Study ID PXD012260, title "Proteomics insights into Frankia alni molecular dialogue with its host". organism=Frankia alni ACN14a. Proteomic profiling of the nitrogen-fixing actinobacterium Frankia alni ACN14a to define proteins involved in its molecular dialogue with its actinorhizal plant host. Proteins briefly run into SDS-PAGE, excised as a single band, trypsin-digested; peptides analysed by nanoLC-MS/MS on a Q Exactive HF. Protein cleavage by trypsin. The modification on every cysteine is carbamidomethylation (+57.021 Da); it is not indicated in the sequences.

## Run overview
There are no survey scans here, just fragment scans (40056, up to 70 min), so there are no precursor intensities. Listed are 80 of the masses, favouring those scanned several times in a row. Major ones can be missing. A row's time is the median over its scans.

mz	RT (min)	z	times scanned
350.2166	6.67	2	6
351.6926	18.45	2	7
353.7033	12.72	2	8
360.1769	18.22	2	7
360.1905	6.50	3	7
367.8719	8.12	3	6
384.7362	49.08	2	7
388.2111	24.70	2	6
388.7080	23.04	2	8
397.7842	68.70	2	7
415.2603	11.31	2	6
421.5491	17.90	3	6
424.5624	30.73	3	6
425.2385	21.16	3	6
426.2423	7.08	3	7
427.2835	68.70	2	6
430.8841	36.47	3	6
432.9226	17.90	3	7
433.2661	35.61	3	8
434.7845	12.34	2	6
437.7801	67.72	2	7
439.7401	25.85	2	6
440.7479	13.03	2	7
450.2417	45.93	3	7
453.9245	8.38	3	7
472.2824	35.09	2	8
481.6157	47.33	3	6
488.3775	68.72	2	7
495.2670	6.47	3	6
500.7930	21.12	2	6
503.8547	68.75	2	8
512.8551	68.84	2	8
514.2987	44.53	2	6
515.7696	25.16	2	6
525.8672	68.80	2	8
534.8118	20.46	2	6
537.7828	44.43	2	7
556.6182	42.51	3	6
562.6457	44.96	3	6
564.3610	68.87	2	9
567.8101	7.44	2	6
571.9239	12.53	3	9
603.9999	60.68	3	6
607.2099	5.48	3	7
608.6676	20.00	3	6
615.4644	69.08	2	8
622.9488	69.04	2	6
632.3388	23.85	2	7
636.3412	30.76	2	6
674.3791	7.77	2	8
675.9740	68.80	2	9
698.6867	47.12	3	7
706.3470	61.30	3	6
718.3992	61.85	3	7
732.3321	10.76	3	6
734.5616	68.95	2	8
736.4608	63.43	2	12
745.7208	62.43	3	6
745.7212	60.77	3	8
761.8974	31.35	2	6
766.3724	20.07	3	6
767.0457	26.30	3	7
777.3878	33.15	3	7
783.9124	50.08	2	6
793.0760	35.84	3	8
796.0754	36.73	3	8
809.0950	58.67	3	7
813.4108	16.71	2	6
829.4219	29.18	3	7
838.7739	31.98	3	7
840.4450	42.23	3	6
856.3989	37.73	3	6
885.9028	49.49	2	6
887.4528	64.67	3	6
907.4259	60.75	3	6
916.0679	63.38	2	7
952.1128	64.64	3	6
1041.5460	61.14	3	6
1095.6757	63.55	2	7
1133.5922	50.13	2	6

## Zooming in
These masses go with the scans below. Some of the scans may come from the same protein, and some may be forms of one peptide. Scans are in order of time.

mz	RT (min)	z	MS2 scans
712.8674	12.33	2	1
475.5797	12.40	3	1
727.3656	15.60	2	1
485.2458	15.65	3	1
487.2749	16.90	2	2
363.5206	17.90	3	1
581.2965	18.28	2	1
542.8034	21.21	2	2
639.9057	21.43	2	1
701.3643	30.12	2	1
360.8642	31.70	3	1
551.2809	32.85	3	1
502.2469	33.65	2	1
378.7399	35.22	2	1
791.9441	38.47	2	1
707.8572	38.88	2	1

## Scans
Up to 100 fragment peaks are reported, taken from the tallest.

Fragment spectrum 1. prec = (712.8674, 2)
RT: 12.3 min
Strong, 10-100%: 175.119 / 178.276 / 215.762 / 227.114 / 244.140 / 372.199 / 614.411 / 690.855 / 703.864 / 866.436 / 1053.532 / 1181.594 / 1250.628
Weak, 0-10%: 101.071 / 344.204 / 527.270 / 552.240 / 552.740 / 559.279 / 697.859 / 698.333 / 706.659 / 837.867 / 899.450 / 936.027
Sequences that fit:
1. SRQPGPATAPTADR - very likely, 90%
From: EF-hand domain-containing protein (FRAAL2455, Q0RMZ2)
Annotated peaks: 175.12 = y1, 1250.63 = b13, 1053.53 = y11, 703.86 = p-18^2+, 227.11 = b2-17, 244.14 = b2, 866.44 = b9, 372.20 = b3, 1181.59 = y12, 527.27 = y11^2+, 559.28 = y5, 101.07 = imm Q, 344.20 = a3, 899.45 = y9

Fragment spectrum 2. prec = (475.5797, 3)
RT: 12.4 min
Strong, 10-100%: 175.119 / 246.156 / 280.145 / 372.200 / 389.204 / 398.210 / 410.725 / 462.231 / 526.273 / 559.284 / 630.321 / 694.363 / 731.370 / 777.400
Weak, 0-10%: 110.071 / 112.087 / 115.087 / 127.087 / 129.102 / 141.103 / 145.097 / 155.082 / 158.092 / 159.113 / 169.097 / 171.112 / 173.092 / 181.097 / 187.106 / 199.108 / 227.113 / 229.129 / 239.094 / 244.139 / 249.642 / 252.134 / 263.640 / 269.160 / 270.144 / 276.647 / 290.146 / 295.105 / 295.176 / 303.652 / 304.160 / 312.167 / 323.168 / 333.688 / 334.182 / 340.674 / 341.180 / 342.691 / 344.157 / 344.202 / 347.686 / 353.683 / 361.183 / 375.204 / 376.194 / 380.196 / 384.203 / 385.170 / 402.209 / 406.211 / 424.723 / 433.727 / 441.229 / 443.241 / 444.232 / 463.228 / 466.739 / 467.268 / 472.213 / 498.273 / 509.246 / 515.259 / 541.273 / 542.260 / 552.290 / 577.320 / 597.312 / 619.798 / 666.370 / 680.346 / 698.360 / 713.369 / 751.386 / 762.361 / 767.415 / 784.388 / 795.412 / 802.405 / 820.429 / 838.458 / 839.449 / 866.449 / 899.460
The same neutral mass as scan 1, in a different charge state and at about the same time. The peaks in common include scan 1's b2, b3, b9, y1, y5 and y9.
Sequences that fit:
1. SRQPGPATAPTADR - near certain, 99%
From: EF-hand domain-containing protein (FRAAL2455, Q0RMZ2)
Annotated peaks: 559.28 = y5, 280.15 = y5^2+, 526.27 = b5, 175.12 = y1, 462.23 = y4, 731.37 = y7, 389.20 = b8-18^2+, 630.32 = y6, 372.20 = b3, 398.21 = b8^2+, 777.40 = b8-18, 694.36 = b7, 312.17 = b6^2+, 252.13 = internal-PGP, 838.46 = a9, 795.41 = b8, 866.45 = b9, 542.26 = y5-17, 424.72 = b9-18^2+, 361.18 = y3, 541.27 = y5-18, 347.69 = b7^2+, 263.64 = b5^2+, 155.08 = internal-PG, 802.41 = y8, 666.37 = a7, 141.10 = internal-PA-28, 169.10 = internal-PA, 145.10 = internal-AT-28, 171.11 = internal-PT-28, 767.42 = a8, 227.11 = b2-17, 244.14 = b2, 380.20 = internal-QPGP, 199.11 = internal-PT, 173.09 = internal-AT, 784.39 = y8-18, 270.14 = internal-PAT, 127.09 = internal-PG-28, 341.18 = internal-PATA, 158.09 = y1-17, 509.25 = b5-17, 112.09 = imm R-17, 303.65 = b6-17^2+, 385.17 = internal-PTAD, 181.10 = y3^2+, 433.73 = b9^2+, 290.15 = y2, 899.46 = y9, 441.23 = y9-18^2+, 344.20 = a3, 344.16 = y3-17

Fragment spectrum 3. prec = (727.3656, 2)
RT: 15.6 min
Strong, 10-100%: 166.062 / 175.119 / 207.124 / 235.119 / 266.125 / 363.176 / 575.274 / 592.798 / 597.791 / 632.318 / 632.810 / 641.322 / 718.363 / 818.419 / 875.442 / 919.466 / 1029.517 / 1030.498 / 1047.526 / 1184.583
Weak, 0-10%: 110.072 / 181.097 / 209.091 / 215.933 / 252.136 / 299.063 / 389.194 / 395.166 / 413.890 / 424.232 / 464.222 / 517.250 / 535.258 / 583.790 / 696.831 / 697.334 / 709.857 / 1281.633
Sequences that fit:
1. ATPHQTPTTCAIR - near certain, 99%
From: EF-hand domain-containing protein (FRAAL2455, Q0RMZ2)
Annotated peaks: 818.42 = y7, 235.12 = internal-PH, 1047.53 = y9, 919.47 = y8, 641.32 = y11^2+, 592.80 = y10^2+, 718.36 = p-18^2+, 632.81 = y11-17^2+, 363.18 = internal-PHQ, 1184.58 = y10, 1030.50 = y9-17, 175.12 = y1, 207.12 = internal-PH-28, 632.32 = y11-18^2+, 1029.52 = y9-18, 266.13 = internal-HQ, 110.07 = imm H, 535.26 = b5, 464.22 = internal-TPHQ, 252.14 = b3-18, 583.79 = y10-18^2+, 1281.63 = y11, 389.19 = b4-18, 517.25 = b5-18

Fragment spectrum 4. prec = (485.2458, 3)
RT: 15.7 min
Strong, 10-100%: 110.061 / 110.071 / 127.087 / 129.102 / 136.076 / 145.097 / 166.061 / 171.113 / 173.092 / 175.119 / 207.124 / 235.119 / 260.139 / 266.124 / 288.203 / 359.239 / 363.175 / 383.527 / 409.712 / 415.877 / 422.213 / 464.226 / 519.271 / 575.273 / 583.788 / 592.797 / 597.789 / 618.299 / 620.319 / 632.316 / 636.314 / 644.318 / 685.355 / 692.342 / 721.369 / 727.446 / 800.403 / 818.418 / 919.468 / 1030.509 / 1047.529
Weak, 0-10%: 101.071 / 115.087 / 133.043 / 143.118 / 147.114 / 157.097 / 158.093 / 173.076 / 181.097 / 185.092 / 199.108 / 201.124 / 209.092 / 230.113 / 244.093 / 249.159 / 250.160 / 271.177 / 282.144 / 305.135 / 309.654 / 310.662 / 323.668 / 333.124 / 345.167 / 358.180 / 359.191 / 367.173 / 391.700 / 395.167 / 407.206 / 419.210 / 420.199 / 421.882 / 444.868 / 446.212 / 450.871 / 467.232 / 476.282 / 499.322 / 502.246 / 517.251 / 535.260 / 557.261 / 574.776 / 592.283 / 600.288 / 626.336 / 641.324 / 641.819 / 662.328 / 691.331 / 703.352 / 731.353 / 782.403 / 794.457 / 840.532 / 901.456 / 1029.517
The same neutral mass as scan 3, at another charge and at about the same time. Shared peaks include that scan's b5, y1, y7, y8, y9, y10^2+ and y11^2+.
Sequences that fit:
1. ATPHQTPTTCAIR - near certain, 99%
From: EF-hand domain-containing protein (FRAAL2455, Q0RMZ2)
Annotated peaks: 235.12 = internal-PH, 145.10 = a2, 620.32 = y5, 519.27 = y4, 175.12 = y1, 818.42 = y7, 173.09 = b2, 359.24 = y3, 721.37 = y6, 1047.53 = y9, 464.23 = internal-TPHQ, 919.47 = y8, 363.18 = internal-PHQ, 110.07 = imm H, 409.71 = y7^2+, 288.20 = y2, 618.30 = b6-18, 636.31 = b6, 266.12 = internal-HQ, 592.80 = y10^2+, 800.40 = y7-18, 207.12 = internal-PH-28, 583.79 = y10-18^2+, 171.11 = internal-TP-28, 632.32 = y11-18^2+, 1030.51 = y9-17, 260.14 = y4^2+, 310.66 = y5^2+, 181.10 = internal-TP-18, 641.82 = y11^2+ isotope, 407.21 = b4, 1029.52 = y9-18, 309.65 = b6-18^2+, 367.17 = internal-HQT, 641.32 = y11^2+, 133.04 = imm C(cam), 901.46 = y8-18, 199.11 = internal-TP, 271.18 = y2-17, 358.18 = b7-18^2+, 158.09 = y1-17, 101.07 = imm Q, 662.33 = internal-PHQTPT, 517.25 = b5-18, 535.26 = b5, 230.11 = internal-QT, 333.12 = internal-TCA, 703.35 = y6-18, 502.25 = y4-17

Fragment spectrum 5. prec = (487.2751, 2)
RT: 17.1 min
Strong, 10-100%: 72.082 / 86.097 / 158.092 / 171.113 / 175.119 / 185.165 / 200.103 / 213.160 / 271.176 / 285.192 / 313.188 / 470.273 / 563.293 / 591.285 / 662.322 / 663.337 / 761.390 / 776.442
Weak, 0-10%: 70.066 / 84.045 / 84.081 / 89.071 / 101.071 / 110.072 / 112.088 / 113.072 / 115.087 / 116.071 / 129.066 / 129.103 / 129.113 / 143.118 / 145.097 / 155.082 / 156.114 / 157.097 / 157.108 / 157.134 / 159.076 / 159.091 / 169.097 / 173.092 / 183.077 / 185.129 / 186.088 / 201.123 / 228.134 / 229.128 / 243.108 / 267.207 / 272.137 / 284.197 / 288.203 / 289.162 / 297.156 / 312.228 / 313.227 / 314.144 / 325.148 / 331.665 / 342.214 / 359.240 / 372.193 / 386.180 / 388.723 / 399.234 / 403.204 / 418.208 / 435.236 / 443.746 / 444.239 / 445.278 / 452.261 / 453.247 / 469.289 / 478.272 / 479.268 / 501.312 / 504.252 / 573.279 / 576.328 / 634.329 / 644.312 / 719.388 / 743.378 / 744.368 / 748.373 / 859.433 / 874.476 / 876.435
Sequences that fit:
1. VLVASTNNR - near certain, 99%
From: EF-hand domain-containing protein (FRAAL2455, Q0RMZ2)
Annotated peaks: 185.17 = a2, 213.16 = b2, 761.39 = y7, 662.32 = y6, 175.12 = y1, 72.08 = imm V, 86.10 = imm L/I, 591.29 = y5, 171.11 = internal-VA, 158.09 = y1-17, 312.23 = b3, 143.12 = internal-VA-28, 504.25 = y4, 112.09 = imm R-17, 874.48 = y8, 644.31 = y6-18, 403.20 = y3, 744.37 = y7-17, 743.38 = y7-18, 157.11 = y1-18, 129.11 = imm R, 573.28 = y5-18, 284.20 = internal-LVA, 478.27 = p-18^2+, 386.18 = y3-17, 289.16 = y2, 331.67 = y6^2+, 159.08 = internal-AS, 372.19 = y7-18^2+, 272.14 = y2-17
Looks chimeric with: VGANAGAPYR/2 at m/z 488.25, with 157.10 = b2, 228.13 = b3, 435.24 = y3, 563.29 = y5, 634.33 = y6, 748.37 = y7, 876.44 = y9

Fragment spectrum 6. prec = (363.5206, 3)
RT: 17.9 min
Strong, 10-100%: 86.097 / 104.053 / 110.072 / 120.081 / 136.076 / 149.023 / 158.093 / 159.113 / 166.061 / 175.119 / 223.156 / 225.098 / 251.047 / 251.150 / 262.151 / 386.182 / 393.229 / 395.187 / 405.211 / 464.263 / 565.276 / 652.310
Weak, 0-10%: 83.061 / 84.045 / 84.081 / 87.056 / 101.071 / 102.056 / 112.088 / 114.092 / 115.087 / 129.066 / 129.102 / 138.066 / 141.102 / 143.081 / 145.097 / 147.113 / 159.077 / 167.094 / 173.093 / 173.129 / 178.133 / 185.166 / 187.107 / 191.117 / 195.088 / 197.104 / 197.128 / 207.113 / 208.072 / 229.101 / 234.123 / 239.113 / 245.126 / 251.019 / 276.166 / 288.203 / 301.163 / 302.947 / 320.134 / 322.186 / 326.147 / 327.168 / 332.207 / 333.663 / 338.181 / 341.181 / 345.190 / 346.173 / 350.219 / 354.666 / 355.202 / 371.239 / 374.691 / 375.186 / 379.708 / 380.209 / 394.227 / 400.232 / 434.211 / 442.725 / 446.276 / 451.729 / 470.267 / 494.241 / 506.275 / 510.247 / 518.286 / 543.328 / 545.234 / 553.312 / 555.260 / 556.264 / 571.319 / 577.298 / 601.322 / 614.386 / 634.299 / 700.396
Sequences that fit:
1. SVLHSAMTSR - near certain, 99%
From: EF-hand domain-containing protein (FRAAL2455, Q0RMZ2)
Annotated peaks: 159.11 = a2, 110.07 = imm H, 652.31 = y6, 86.10 = imm L/I, 175.12 = y1, 251.15 = internal-LH, 395.19 = y7^2+, 386.18 = y7-18^2+, 104.05 = imm M, 225.10 = internal-HS, 565.28 = y5, 223.16 = internal-LH-28, 158.09 = y1-17, 262.15 = y2, 494.24 = y4, 187.11 = b2, 112.09 = imm R-17, 442.73 = y8-18^2+, 451.73 = y8^2+, 338.18 = internal-LHS, 197.10 = internal-HS-28, 245.13 = y2-17, 346.17 = y3-17, 239.11 = y4-17^2+, 634.30 = y6-18, 345.19 = y3-18, 159.08 = internal-SA, 350.22 = internal-VLH, 506.28 = b5-18

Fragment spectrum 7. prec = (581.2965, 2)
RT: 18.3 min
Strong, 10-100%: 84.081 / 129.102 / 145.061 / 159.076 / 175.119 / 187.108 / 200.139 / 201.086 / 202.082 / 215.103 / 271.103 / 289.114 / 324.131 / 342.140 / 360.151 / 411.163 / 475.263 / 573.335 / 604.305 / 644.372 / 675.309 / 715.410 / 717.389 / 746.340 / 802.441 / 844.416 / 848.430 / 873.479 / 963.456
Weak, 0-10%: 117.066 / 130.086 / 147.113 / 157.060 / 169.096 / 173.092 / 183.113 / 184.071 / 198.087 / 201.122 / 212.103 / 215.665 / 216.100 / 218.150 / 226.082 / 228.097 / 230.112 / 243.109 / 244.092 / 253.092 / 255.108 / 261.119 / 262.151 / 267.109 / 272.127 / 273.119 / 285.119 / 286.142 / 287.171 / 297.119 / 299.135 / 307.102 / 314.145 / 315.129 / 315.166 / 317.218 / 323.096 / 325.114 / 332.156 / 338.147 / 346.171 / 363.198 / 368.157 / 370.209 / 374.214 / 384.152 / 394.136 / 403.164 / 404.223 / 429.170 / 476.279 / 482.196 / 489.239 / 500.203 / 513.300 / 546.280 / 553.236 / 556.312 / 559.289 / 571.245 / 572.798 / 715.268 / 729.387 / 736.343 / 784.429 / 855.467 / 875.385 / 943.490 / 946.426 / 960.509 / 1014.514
Sequences that fit:
1. SGGSASAAPLTSR - near certain, 99%
From: EF-hand domain-containing protein (FRAAL2455, Q0RMZ2)
Annotated peaks: 802.44 = y8, 573.34 = y5, 644.37 = y6, 715.41 = y7, 873.48 = y9, 342.14 = b5-18, 145.06 = b2, 202.08 = b3, 271.10 = b4-18, 175.12 = y1, 289.11 = b4, 360.15 = b5, 159.08 = internal-SA, 117.07 = a2, 429.17 = b6-18, 198.09 = internal-GSA-18, 556.31 = y5-17, 960.51 = y10, 363.20 = y3, 262.15 = y2, 184.07 = b3-18, 571.25 = b8-18, 261.12 = a4, 784.43 = y8-18, 230.11 = internal-ASA, 216.10 = internal-GSA, 273.12 = internal-GGSA, 943.49 = y10-17, 346.17 = y3-17, 212.10 = internal-ASA-18, 855.47 = y9-18, 476.28 = y4, 169.10 = internal-AP, 332.16 = a5
Looks chimeric with: AKDMLEAGATR/2 at m/z 581.80, with 200.14 = b2, 315.17 = b3, 404.22 = y4, 475.26 = y5, 559.29 = b5, 604.31 = y6, 717.39 = y7, 848.43 = y8, 963.46 = y9

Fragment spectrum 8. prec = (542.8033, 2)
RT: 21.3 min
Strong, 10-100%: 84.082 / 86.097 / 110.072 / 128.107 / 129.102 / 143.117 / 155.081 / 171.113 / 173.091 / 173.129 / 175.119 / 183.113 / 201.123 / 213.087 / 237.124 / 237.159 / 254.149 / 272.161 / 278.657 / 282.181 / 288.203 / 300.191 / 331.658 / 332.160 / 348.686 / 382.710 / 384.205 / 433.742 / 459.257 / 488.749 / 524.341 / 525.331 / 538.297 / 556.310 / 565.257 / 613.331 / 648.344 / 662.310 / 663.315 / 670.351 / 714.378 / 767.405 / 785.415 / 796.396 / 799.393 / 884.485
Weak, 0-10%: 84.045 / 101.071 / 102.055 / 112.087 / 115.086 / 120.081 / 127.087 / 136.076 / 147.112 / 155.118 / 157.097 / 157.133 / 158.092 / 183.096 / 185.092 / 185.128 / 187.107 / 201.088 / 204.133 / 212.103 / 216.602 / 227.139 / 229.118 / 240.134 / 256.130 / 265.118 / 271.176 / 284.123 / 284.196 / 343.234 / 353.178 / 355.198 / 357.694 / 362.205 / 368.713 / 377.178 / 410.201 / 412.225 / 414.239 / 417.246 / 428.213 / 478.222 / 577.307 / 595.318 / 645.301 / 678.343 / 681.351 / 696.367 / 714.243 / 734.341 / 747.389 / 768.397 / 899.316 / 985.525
Sequences that fit:
1. VTVATGPPGTGK - near certain, 99%
From: EF-hand domain-containing protein (FRAAL2455, Q0RMZ2)
Annotated peaks: 173.13 = a2, 201.12 = b2, 785.42 = y9, 714.38 = y8, 613.33 = y7, 556.31 = y6, 282.18 = b3-18, 183.11 = b2-18, 884.49 = y10, 129.10 = y1-18, 171.11 = internal-VA, 459.26 = y5, 767.41 = y9-18, 384.21 = y9-18^2+, 143.12 = internal-VA-28, 272.16 = internal-TVA, 433.74 = y10-18^2+, 538.30 = y6-18, 155.08 = internal-GP, 173.09 = internal-AT, 300.19 = b3, 348.69 = y8-18^2+, 254.15 = internal-TVA-18, 84.08 = imm K-17, 278.66 = y6^2+, 595.32 = y7-18, 768.40 = y9-17, 204.13 = y2, 127.09 = internal-GP-28, 357.69 = y8^2+, 696.37 = y8-18, 362.21 = y4, 410.20 = internal-PPGTG, 256.13 = internal-TGP, 147.11 = y1, 985.53 = y11, 187.11 = y2-17
Looks chimeric with: TYAKDVPDAPSTSDR/3 at m/z 541.59, with 175.12 = y1, 265.12 = b2, 377.18 = y3, 565.26 = y5, 662.31 = y6, 678.34 = b6

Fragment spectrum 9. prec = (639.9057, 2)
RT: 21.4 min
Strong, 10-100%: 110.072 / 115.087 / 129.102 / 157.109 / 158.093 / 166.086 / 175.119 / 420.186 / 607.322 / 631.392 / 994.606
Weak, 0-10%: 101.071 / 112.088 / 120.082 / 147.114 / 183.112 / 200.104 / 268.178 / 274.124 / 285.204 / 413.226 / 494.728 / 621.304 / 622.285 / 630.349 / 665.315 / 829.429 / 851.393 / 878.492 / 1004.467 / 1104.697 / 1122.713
Sequences that fit:
1. RKPQVAPLLTR - very likely, 90%
From: EF-hand domain-containing protein (FRAAL2455, Q0RMZ2)
Annotated peaks: 175.12 = y1, 631.39 = p-17^2+, 994.61 = y9, 158.09 = y1-17, 157.11 = y1-18, 101.07 = imm Q, 112.09 = imm R-17, 268.18 = b2-17, 1122.71 = y10, 285.20 = b2, 1104.70 = b10

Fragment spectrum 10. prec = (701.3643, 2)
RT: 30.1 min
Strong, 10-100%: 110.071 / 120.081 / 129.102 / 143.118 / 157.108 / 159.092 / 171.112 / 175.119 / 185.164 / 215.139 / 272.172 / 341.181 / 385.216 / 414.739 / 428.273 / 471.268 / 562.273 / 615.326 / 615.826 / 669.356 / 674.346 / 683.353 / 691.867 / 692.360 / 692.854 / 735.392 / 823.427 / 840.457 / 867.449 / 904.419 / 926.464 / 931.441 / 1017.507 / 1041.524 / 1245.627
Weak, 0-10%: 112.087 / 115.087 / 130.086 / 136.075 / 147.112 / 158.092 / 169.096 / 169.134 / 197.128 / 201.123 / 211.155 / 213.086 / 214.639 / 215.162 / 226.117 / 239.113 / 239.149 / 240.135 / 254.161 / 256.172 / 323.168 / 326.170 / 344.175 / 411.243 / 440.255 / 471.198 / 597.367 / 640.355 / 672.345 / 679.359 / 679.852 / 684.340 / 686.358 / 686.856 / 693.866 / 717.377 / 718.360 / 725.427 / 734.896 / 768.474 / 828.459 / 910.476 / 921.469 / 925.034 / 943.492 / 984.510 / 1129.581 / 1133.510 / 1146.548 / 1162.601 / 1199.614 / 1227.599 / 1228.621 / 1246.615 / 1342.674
Sequences that fit:
1. RVEIVQDGSGWR - near certain, 99%
From: EF-hand domain-containing protein (FRAAL2455, Q0RMZ2)
Annotated peaks: 692.85 = p-17^2+, 562.27 = y5, 840.46 = b7, 175.12 = y1, 692.36 = p-18^2+, 157.11 = y1-18, 1245.63 = y11, 159.09 = imm W, 1041.52 = b10, 823.43 = b7-17, 1017.51 = y9, 385.22 = b3, 904.42 = y8, 112.09 = imm R-17, 1146.55 = y10, 984.51 = b9, 1199.61 = a11, 725.43 = b6, 344.18 = y2-17, 1227.60 = b11, 597.37 = b5, 158.09 = y1-17, 256.17 = b2, 239.15 = b2-17

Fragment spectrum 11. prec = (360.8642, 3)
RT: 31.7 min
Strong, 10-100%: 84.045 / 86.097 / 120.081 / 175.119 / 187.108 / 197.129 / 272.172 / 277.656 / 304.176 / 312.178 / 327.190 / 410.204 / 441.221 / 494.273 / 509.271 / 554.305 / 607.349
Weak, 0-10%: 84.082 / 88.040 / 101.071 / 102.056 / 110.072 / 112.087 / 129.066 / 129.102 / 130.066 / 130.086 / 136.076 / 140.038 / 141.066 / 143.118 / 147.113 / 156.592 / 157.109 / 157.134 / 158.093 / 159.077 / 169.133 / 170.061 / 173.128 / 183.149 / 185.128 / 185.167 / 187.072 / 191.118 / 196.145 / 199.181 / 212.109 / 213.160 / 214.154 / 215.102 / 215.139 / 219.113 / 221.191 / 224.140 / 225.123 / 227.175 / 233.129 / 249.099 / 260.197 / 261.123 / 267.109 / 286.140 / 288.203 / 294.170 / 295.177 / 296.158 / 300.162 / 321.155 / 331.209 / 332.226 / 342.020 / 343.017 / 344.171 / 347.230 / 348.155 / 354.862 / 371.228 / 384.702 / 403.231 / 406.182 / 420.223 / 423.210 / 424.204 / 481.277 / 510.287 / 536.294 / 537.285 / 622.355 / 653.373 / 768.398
Sequences that fit:
1. QLADVLEHR - near certain, 99%
From: EF-hand domain-containing protein (FRAAL2455, Q0RMZ2)
Annotated peaks: 86.10 = imm L/I, 312.18 = y2, 441.22 = y3, 175.12 = y1, 410.20 = b4-18, 554.31 = y4, 187.11 = internal-DV-28, 84.05 = imm E-18, 509.27 = b5-18, 277.66 = y4^2+, 327.19 = y5^2+, 420.22 = y7^2+, 423.21 = y3-18, 157.13 = internal-LA-28, 653.37 = y5, 187.07 = internal-AD, 286.14 = internal-ADV, 384.70 = y6^2+, 102.06 = imm E, 214.15 = a2, 159.08 = internal-AD-28, 224.14 = b2-18, 101.07 = a1, 768.40 = y6, 212.11 = y3-18^2+, 215.10 = internal-DV, 156.59 = y2^2+, 110.07 = imm H, 225.12 = b2-17, 158.09 = y1-17, 354.86 = p-18^3+, 112.09 = imm R-17, 295.18 = b3-18, 536.29 = y4-18, 185.13 = internal-LA, 213.16 = internal-VL, 296.16 = b3-17, 622.36 = b6-18, 249.10 = internal-EH-18, 88.04 = imm D, 267.11 = internal-EH, 157.11 = y1-18

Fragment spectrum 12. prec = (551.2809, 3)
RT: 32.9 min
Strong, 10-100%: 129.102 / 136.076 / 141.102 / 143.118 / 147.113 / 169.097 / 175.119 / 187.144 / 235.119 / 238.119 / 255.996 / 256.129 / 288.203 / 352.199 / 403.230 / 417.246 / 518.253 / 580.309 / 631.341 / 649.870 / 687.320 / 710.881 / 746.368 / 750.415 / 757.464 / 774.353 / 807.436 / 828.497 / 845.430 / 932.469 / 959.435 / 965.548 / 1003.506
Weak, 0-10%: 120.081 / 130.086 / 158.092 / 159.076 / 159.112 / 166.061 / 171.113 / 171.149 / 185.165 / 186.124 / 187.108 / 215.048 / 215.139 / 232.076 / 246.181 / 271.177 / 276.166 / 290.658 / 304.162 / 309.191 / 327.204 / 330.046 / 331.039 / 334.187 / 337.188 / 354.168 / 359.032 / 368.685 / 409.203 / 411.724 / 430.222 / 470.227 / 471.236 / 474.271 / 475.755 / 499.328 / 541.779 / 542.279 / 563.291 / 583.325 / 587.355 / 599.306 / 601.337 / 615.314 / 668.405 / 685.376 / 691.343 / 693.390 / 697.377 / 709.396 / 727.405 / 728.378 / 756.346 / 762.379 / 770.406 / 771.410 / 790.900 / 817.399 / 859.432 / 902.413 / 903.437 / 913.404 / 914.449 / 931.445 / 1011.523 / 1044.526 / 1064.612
Sequences that fit:
1. ACLRGESAGGIYELR - near certain, 99%
From: EF-hand domain-containing protein (FRAAL2455, Q0RMZ2)
Annotated peaks: 288.20 = y2, 580.31 = y4, 175.12 = y1, 959.44 = b10, 807.44 = y7, 710.88 = y13^2+, 417.25 = y3, 136.08 = imm Y, 687.32 = b6, 774.35 = b7, 750.42 = y6, 430.22 = internal-CLR, 693.39 = y5, 271.18 = y2-17, 756.35 = b7-18, 290.66 = y4^2+, 902.41 = b9, 931.45 = a10, 790.90 = y14^2+, 158.09 = y1-17, 232.08 = b2
Looks chimeric with: TLHPHVHAGLLADLR/3 at m/z 550.65, with 215.14 = b2, 352.20 = b3, 403.23 = y3, 474.27 = y4, 587.36 = y5, 685.38 = b6, 828.50 = y8, 965.55 = y9

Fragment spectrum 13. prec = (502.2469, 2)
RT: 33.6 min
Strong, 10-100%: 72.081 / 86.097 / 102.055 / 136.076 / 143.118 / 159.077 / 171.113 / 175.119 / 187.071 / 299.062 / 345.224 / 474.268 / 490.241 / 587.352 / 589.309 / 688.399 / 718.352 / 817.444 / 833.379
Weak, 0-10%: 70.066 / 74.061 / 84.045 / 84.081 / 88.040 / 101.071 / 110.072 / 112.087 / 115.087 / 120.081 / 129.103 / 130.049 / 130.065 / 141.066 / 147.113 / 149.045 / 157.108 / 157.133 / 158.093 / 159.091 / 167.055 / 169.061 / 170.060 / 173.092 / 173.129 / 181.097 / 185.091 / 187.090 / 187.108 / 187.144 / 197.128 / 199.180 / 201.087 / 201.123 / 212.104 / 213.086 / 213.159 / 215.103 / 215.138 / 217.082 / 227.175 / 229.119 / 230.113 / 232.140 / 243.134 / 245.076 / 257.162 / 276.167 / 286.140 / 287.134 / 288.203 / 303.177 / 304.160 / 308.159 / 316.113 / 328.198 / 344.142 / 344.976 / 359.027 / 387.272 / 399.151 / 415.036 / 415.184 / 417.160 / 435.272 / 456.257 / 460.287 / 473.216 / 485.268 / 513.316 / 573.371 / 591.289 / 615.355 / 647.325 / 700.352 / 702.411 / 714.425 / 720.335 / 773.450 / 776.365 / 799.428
Sequences that fit:
1. AVDEVWER - near certain, 99%
From: EF-hand domain-containing protein (FRAAL2455, Q0RMZ2)
Annotated peaks: 143.12 = a2, 833.38 = y6, 175.12 = y1, 72.08 = imm V, 171.11 = b2, 490.24 = y3, 718.35 = y5, 589.31 = y4, 102.06 = imm E, 245.08 = internal-DE, 159.09 = imm W, 286.14 = b3, 158.09 = y1-17, 304.16 = y2, 217.08 = internal-DE-28, 88.04 = imm D, 415.18 = b4, 84.05 = imm E-18, 473.22 = y3-17, 215.10 = internal-VD, 112.09 = imm R-17, 201.12 = internal-EV-28, 187.11 = internal-VD-28, 287.13 = y2-17, 157.11 = y1-18, 229.12 = internal-EV

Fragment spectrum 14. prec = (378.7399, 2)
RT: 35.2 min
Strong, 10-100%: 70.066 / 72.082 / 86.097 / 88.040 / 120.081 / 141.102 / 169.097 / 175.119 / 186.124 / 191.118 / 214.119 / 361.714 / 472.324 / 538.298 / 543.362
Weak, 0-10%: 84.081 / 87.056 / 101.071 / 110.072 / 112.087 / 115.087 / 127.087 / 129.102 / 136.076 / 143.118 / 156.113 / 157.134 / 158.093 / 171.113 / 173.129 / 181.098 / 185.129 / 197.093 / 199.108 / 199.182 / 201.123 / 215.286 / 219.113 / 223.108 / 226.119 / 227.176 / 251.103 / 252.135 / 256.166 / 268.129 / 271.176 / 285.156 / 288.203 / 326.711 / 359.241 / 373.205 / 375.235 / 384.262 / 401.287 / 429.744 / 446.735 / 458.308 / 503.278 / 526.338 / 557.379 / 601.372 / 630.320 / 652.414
Sequences that fit:
1. NVAALLR - near certain, 99%
From: EF-hand domain-containing protein (FRAAL2455, Q0RMZ2)
Annotated peaks: 186.12 = a2, 543.36 = y5, 86.10 = imm L/I, 72.08 = imm V, 175.12 = y1, 472.32 = y4, 214.12 = b2, 288.20 = y2, 271.18 = y2-17, 401.29 = y3, 256.17 = internal-AAL, 171.11 = internal-VA, 158.09 = y1-17, 87.06 = a1, 285.16 = b3, 143.12 = internal-VA-28, 384.26 = y3-17, 157.13 = internal-AL-28, 112.09 = imm R-17, 197.09 = b2-17, 526.34 = y5-17, 185.13 = internal-AL, 227.18 = internal-LL, 268.13 = b3-17, 199.18 = internal-LL-28

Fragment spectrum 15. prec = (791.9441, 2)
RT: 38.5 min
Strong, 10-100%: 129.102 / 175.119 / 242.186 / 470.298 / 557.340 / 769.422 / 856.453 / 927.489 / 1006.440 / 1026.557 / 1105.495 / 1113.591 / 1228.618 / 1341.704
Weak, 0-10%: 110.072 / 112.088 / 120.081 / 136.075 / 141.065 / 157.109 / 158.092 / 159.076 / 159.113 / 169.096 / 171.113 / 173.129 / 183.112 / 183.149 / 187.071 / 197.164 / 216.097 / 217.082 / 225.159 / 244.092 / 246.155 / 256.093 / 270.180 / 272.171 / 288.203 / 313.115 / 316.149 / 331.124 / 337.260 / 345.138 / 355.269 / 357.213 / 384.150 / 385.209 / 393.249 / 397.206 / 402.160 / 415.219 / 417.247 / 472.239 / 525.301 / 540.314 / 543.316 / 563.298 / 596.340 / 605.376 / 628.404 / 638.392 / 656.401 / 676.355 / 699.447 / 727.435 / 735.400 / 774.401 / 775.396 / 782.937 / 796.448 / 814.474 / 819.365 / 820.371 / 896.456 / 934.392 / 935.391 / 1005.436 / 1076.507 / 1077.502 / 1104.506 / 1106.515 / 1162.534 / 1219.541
Sequences that fit:
1. LKLDSVASPDPTLAR - near certain, 99%
From: EF-hand domain-containing protein (FRAAL2455, Q0RMZ2)
Annotated peaks: 927.49 = y9, 1341.70 = y13, 856.45 = y8, 769.42 = y7, 1228.62 = y12, 1026.56 = b10, 242.19 = b2, 1113.59 = y11, 175.12 = y1, 470.30 = b4, 656.40 = b6, 735.40 = y14^2+, 355.27 = b3, 814.47 = b8, 337.26 = b3-18, 727.44 = b7, 385.21 = y7^2+, 782.94 = p-18^2+, 357.21 = internal-KLD, 628.40 = a6, 159.08 = internal-AS, 246.16 = y2, 540.31 = y5-17, 316.15 = internal-LDS, 415.22 = internal-LDSV, 796.45 = b8-18, 225.16 = b2-17, 171.11 = internal-VA, 638.39 = b6-18, 141.07 = internal-AS-18, 157.11 = y1-18, 158.09 = y1-17, 112.09 = imm R-17

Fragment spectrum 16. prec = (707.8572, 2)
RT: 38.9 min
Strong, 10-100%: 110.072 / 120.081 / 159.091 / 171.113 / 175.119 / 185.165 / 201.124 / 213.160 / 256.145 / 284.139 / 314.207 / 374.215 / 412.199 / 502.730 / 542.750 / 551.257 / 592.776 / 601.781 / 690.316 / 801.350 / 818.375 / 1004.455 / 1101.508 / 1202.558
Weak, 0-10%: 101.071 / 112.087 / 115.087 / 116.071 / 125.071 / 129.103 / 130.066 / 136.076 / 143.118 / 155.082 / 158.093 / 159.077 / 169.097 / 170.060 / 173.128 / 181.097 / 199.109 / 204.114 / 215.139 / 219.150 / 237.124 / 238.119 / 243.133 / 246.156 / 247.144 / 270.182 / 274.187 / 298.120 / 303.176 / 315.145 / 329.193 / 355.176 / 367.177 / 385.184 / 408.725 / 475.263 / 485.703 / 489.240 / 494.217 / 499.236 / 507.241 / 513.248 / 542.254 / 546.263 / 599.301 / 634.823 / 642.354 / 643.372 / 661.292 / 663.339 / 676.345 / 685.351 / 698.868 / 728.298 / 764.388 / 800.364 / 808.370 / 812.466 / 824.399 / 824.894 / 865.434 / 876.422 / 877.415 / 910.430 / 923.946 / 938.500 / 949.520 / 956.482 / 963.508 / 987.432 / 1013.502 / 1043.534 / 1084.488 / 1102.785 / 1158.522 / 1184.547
Sequences that fit:
1. LVTPWQSNDAQR - near certain, 99%
From: EF-hand domain-containing protein (FRAAL2455, Q0RMZ2)
Annotated peaks: 1101.51 = y9, 551.26 = y9^2+, 213.16 = b2, 185.17 = a2, 690.32 = y6, 818.38 = y7, 284.14 = internal-PW, 1004.46 = y8, 601.78 = y10^2+, 175.12 = y1, 256.15 = internal-PW-28, 374.22 = y3, 1202.56 = y10, 801.35 = y7-17, 159.09 = imm W, 314.21 = b3, 171.11 = internal-TP-28, 412.20 = internal-PWQ, 502.73 = y8^2+, 592.78 = y10-18^2+, 201.12 = internal-VT, 800.36 = y7-18, 173.13 = internal-VT-28, 199.11 = internal-TP, 494.22 = y8-17^2+, 101.07 = imm Q, 1084.49 = y9-17, 489.24 = y4, 303.18 = y2, 513.25 = internal-TPWQ, 181.10 = internal-TP-18, 315.15 = internal-WQ, 542.25 = y9-18^2+, 112.09 = imm R-17, 158.09 = y1-17, 1184.55 = y10-18, 728.30 = internal-PWQSND, 987.43 = y8-17

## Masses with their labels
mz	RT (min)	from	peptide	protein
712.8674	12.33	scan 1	SRQPGPATAPTADR	EF-hand domain-containing protein (Q0RMZ2)
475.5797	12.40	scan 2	SRQPGPATAPTADR	EF-hand domain-containing protein (Q0RMZ2)
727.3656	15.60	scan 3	ATPHQTPTTCAIR	EF-hand domain-containing protein (Q0RMZ2)
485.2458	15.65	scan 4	ATPHQTPTTCAIR	EF-hand domain-containing protein (Q0RMZ2)
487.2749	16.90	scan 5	VLVASTNNR	EF-hand domain-containing protein (Q0RMZ2)
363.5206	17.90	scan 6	SVLHSAMTSR	EF-hand domain-containing protein (Q0RMZ2)
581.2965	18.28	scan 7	SGGSASAAPLTSR	EF-hand domain-containing protein (Q0RMZ2)
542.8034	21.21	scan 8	VTVATGPPGTGK	EF-hand domain-containing protein (Q0RMZ2)
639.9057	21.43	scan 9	RKPQVAPLLTR	EF-hand domain-containing protein (Q0RMZ2)
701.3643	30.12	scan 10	RVEIVQDGSGWR	EF-hand domain-containing protein (Q0RMZ2)
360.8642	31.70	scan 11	QLADVLEHR	EF-hand domain-containing protein (Q0RMZ2)
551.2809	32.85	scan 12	ACLRGESAGGIYELR	EF-hand domain-containing protein (Q0RMZ2)
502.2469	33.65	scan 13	AVDEVWER	EF-hand domain-containing protein (Q0RMZ2)
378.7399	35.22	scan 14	NVAALLR	EF-hand domain-containing protein (Q0RMZ2)
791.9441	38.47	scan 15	LKLDSVASPDPTLAR	EF-hand domain-containing protein (Q0RMZ2)
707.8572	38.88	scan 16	LVTPWQSNDAQR	EF-hand domain-containing protein (Q0RMZ2)

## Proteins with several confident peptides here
- Scans 1, 2, 3, 4, 5, 6, 7, 8, 9, 10, 11, 12, 13, 14, 15 and 16: 14 peptides of EF-hand domain-containing protein (FRAAL2455, Q0RMZ2). These scans cover residues 21-29, 141-153, 251-264, 288-302, 367-404, 471-477, 530-563, 581-597 and 633-645 of its 1227 residues.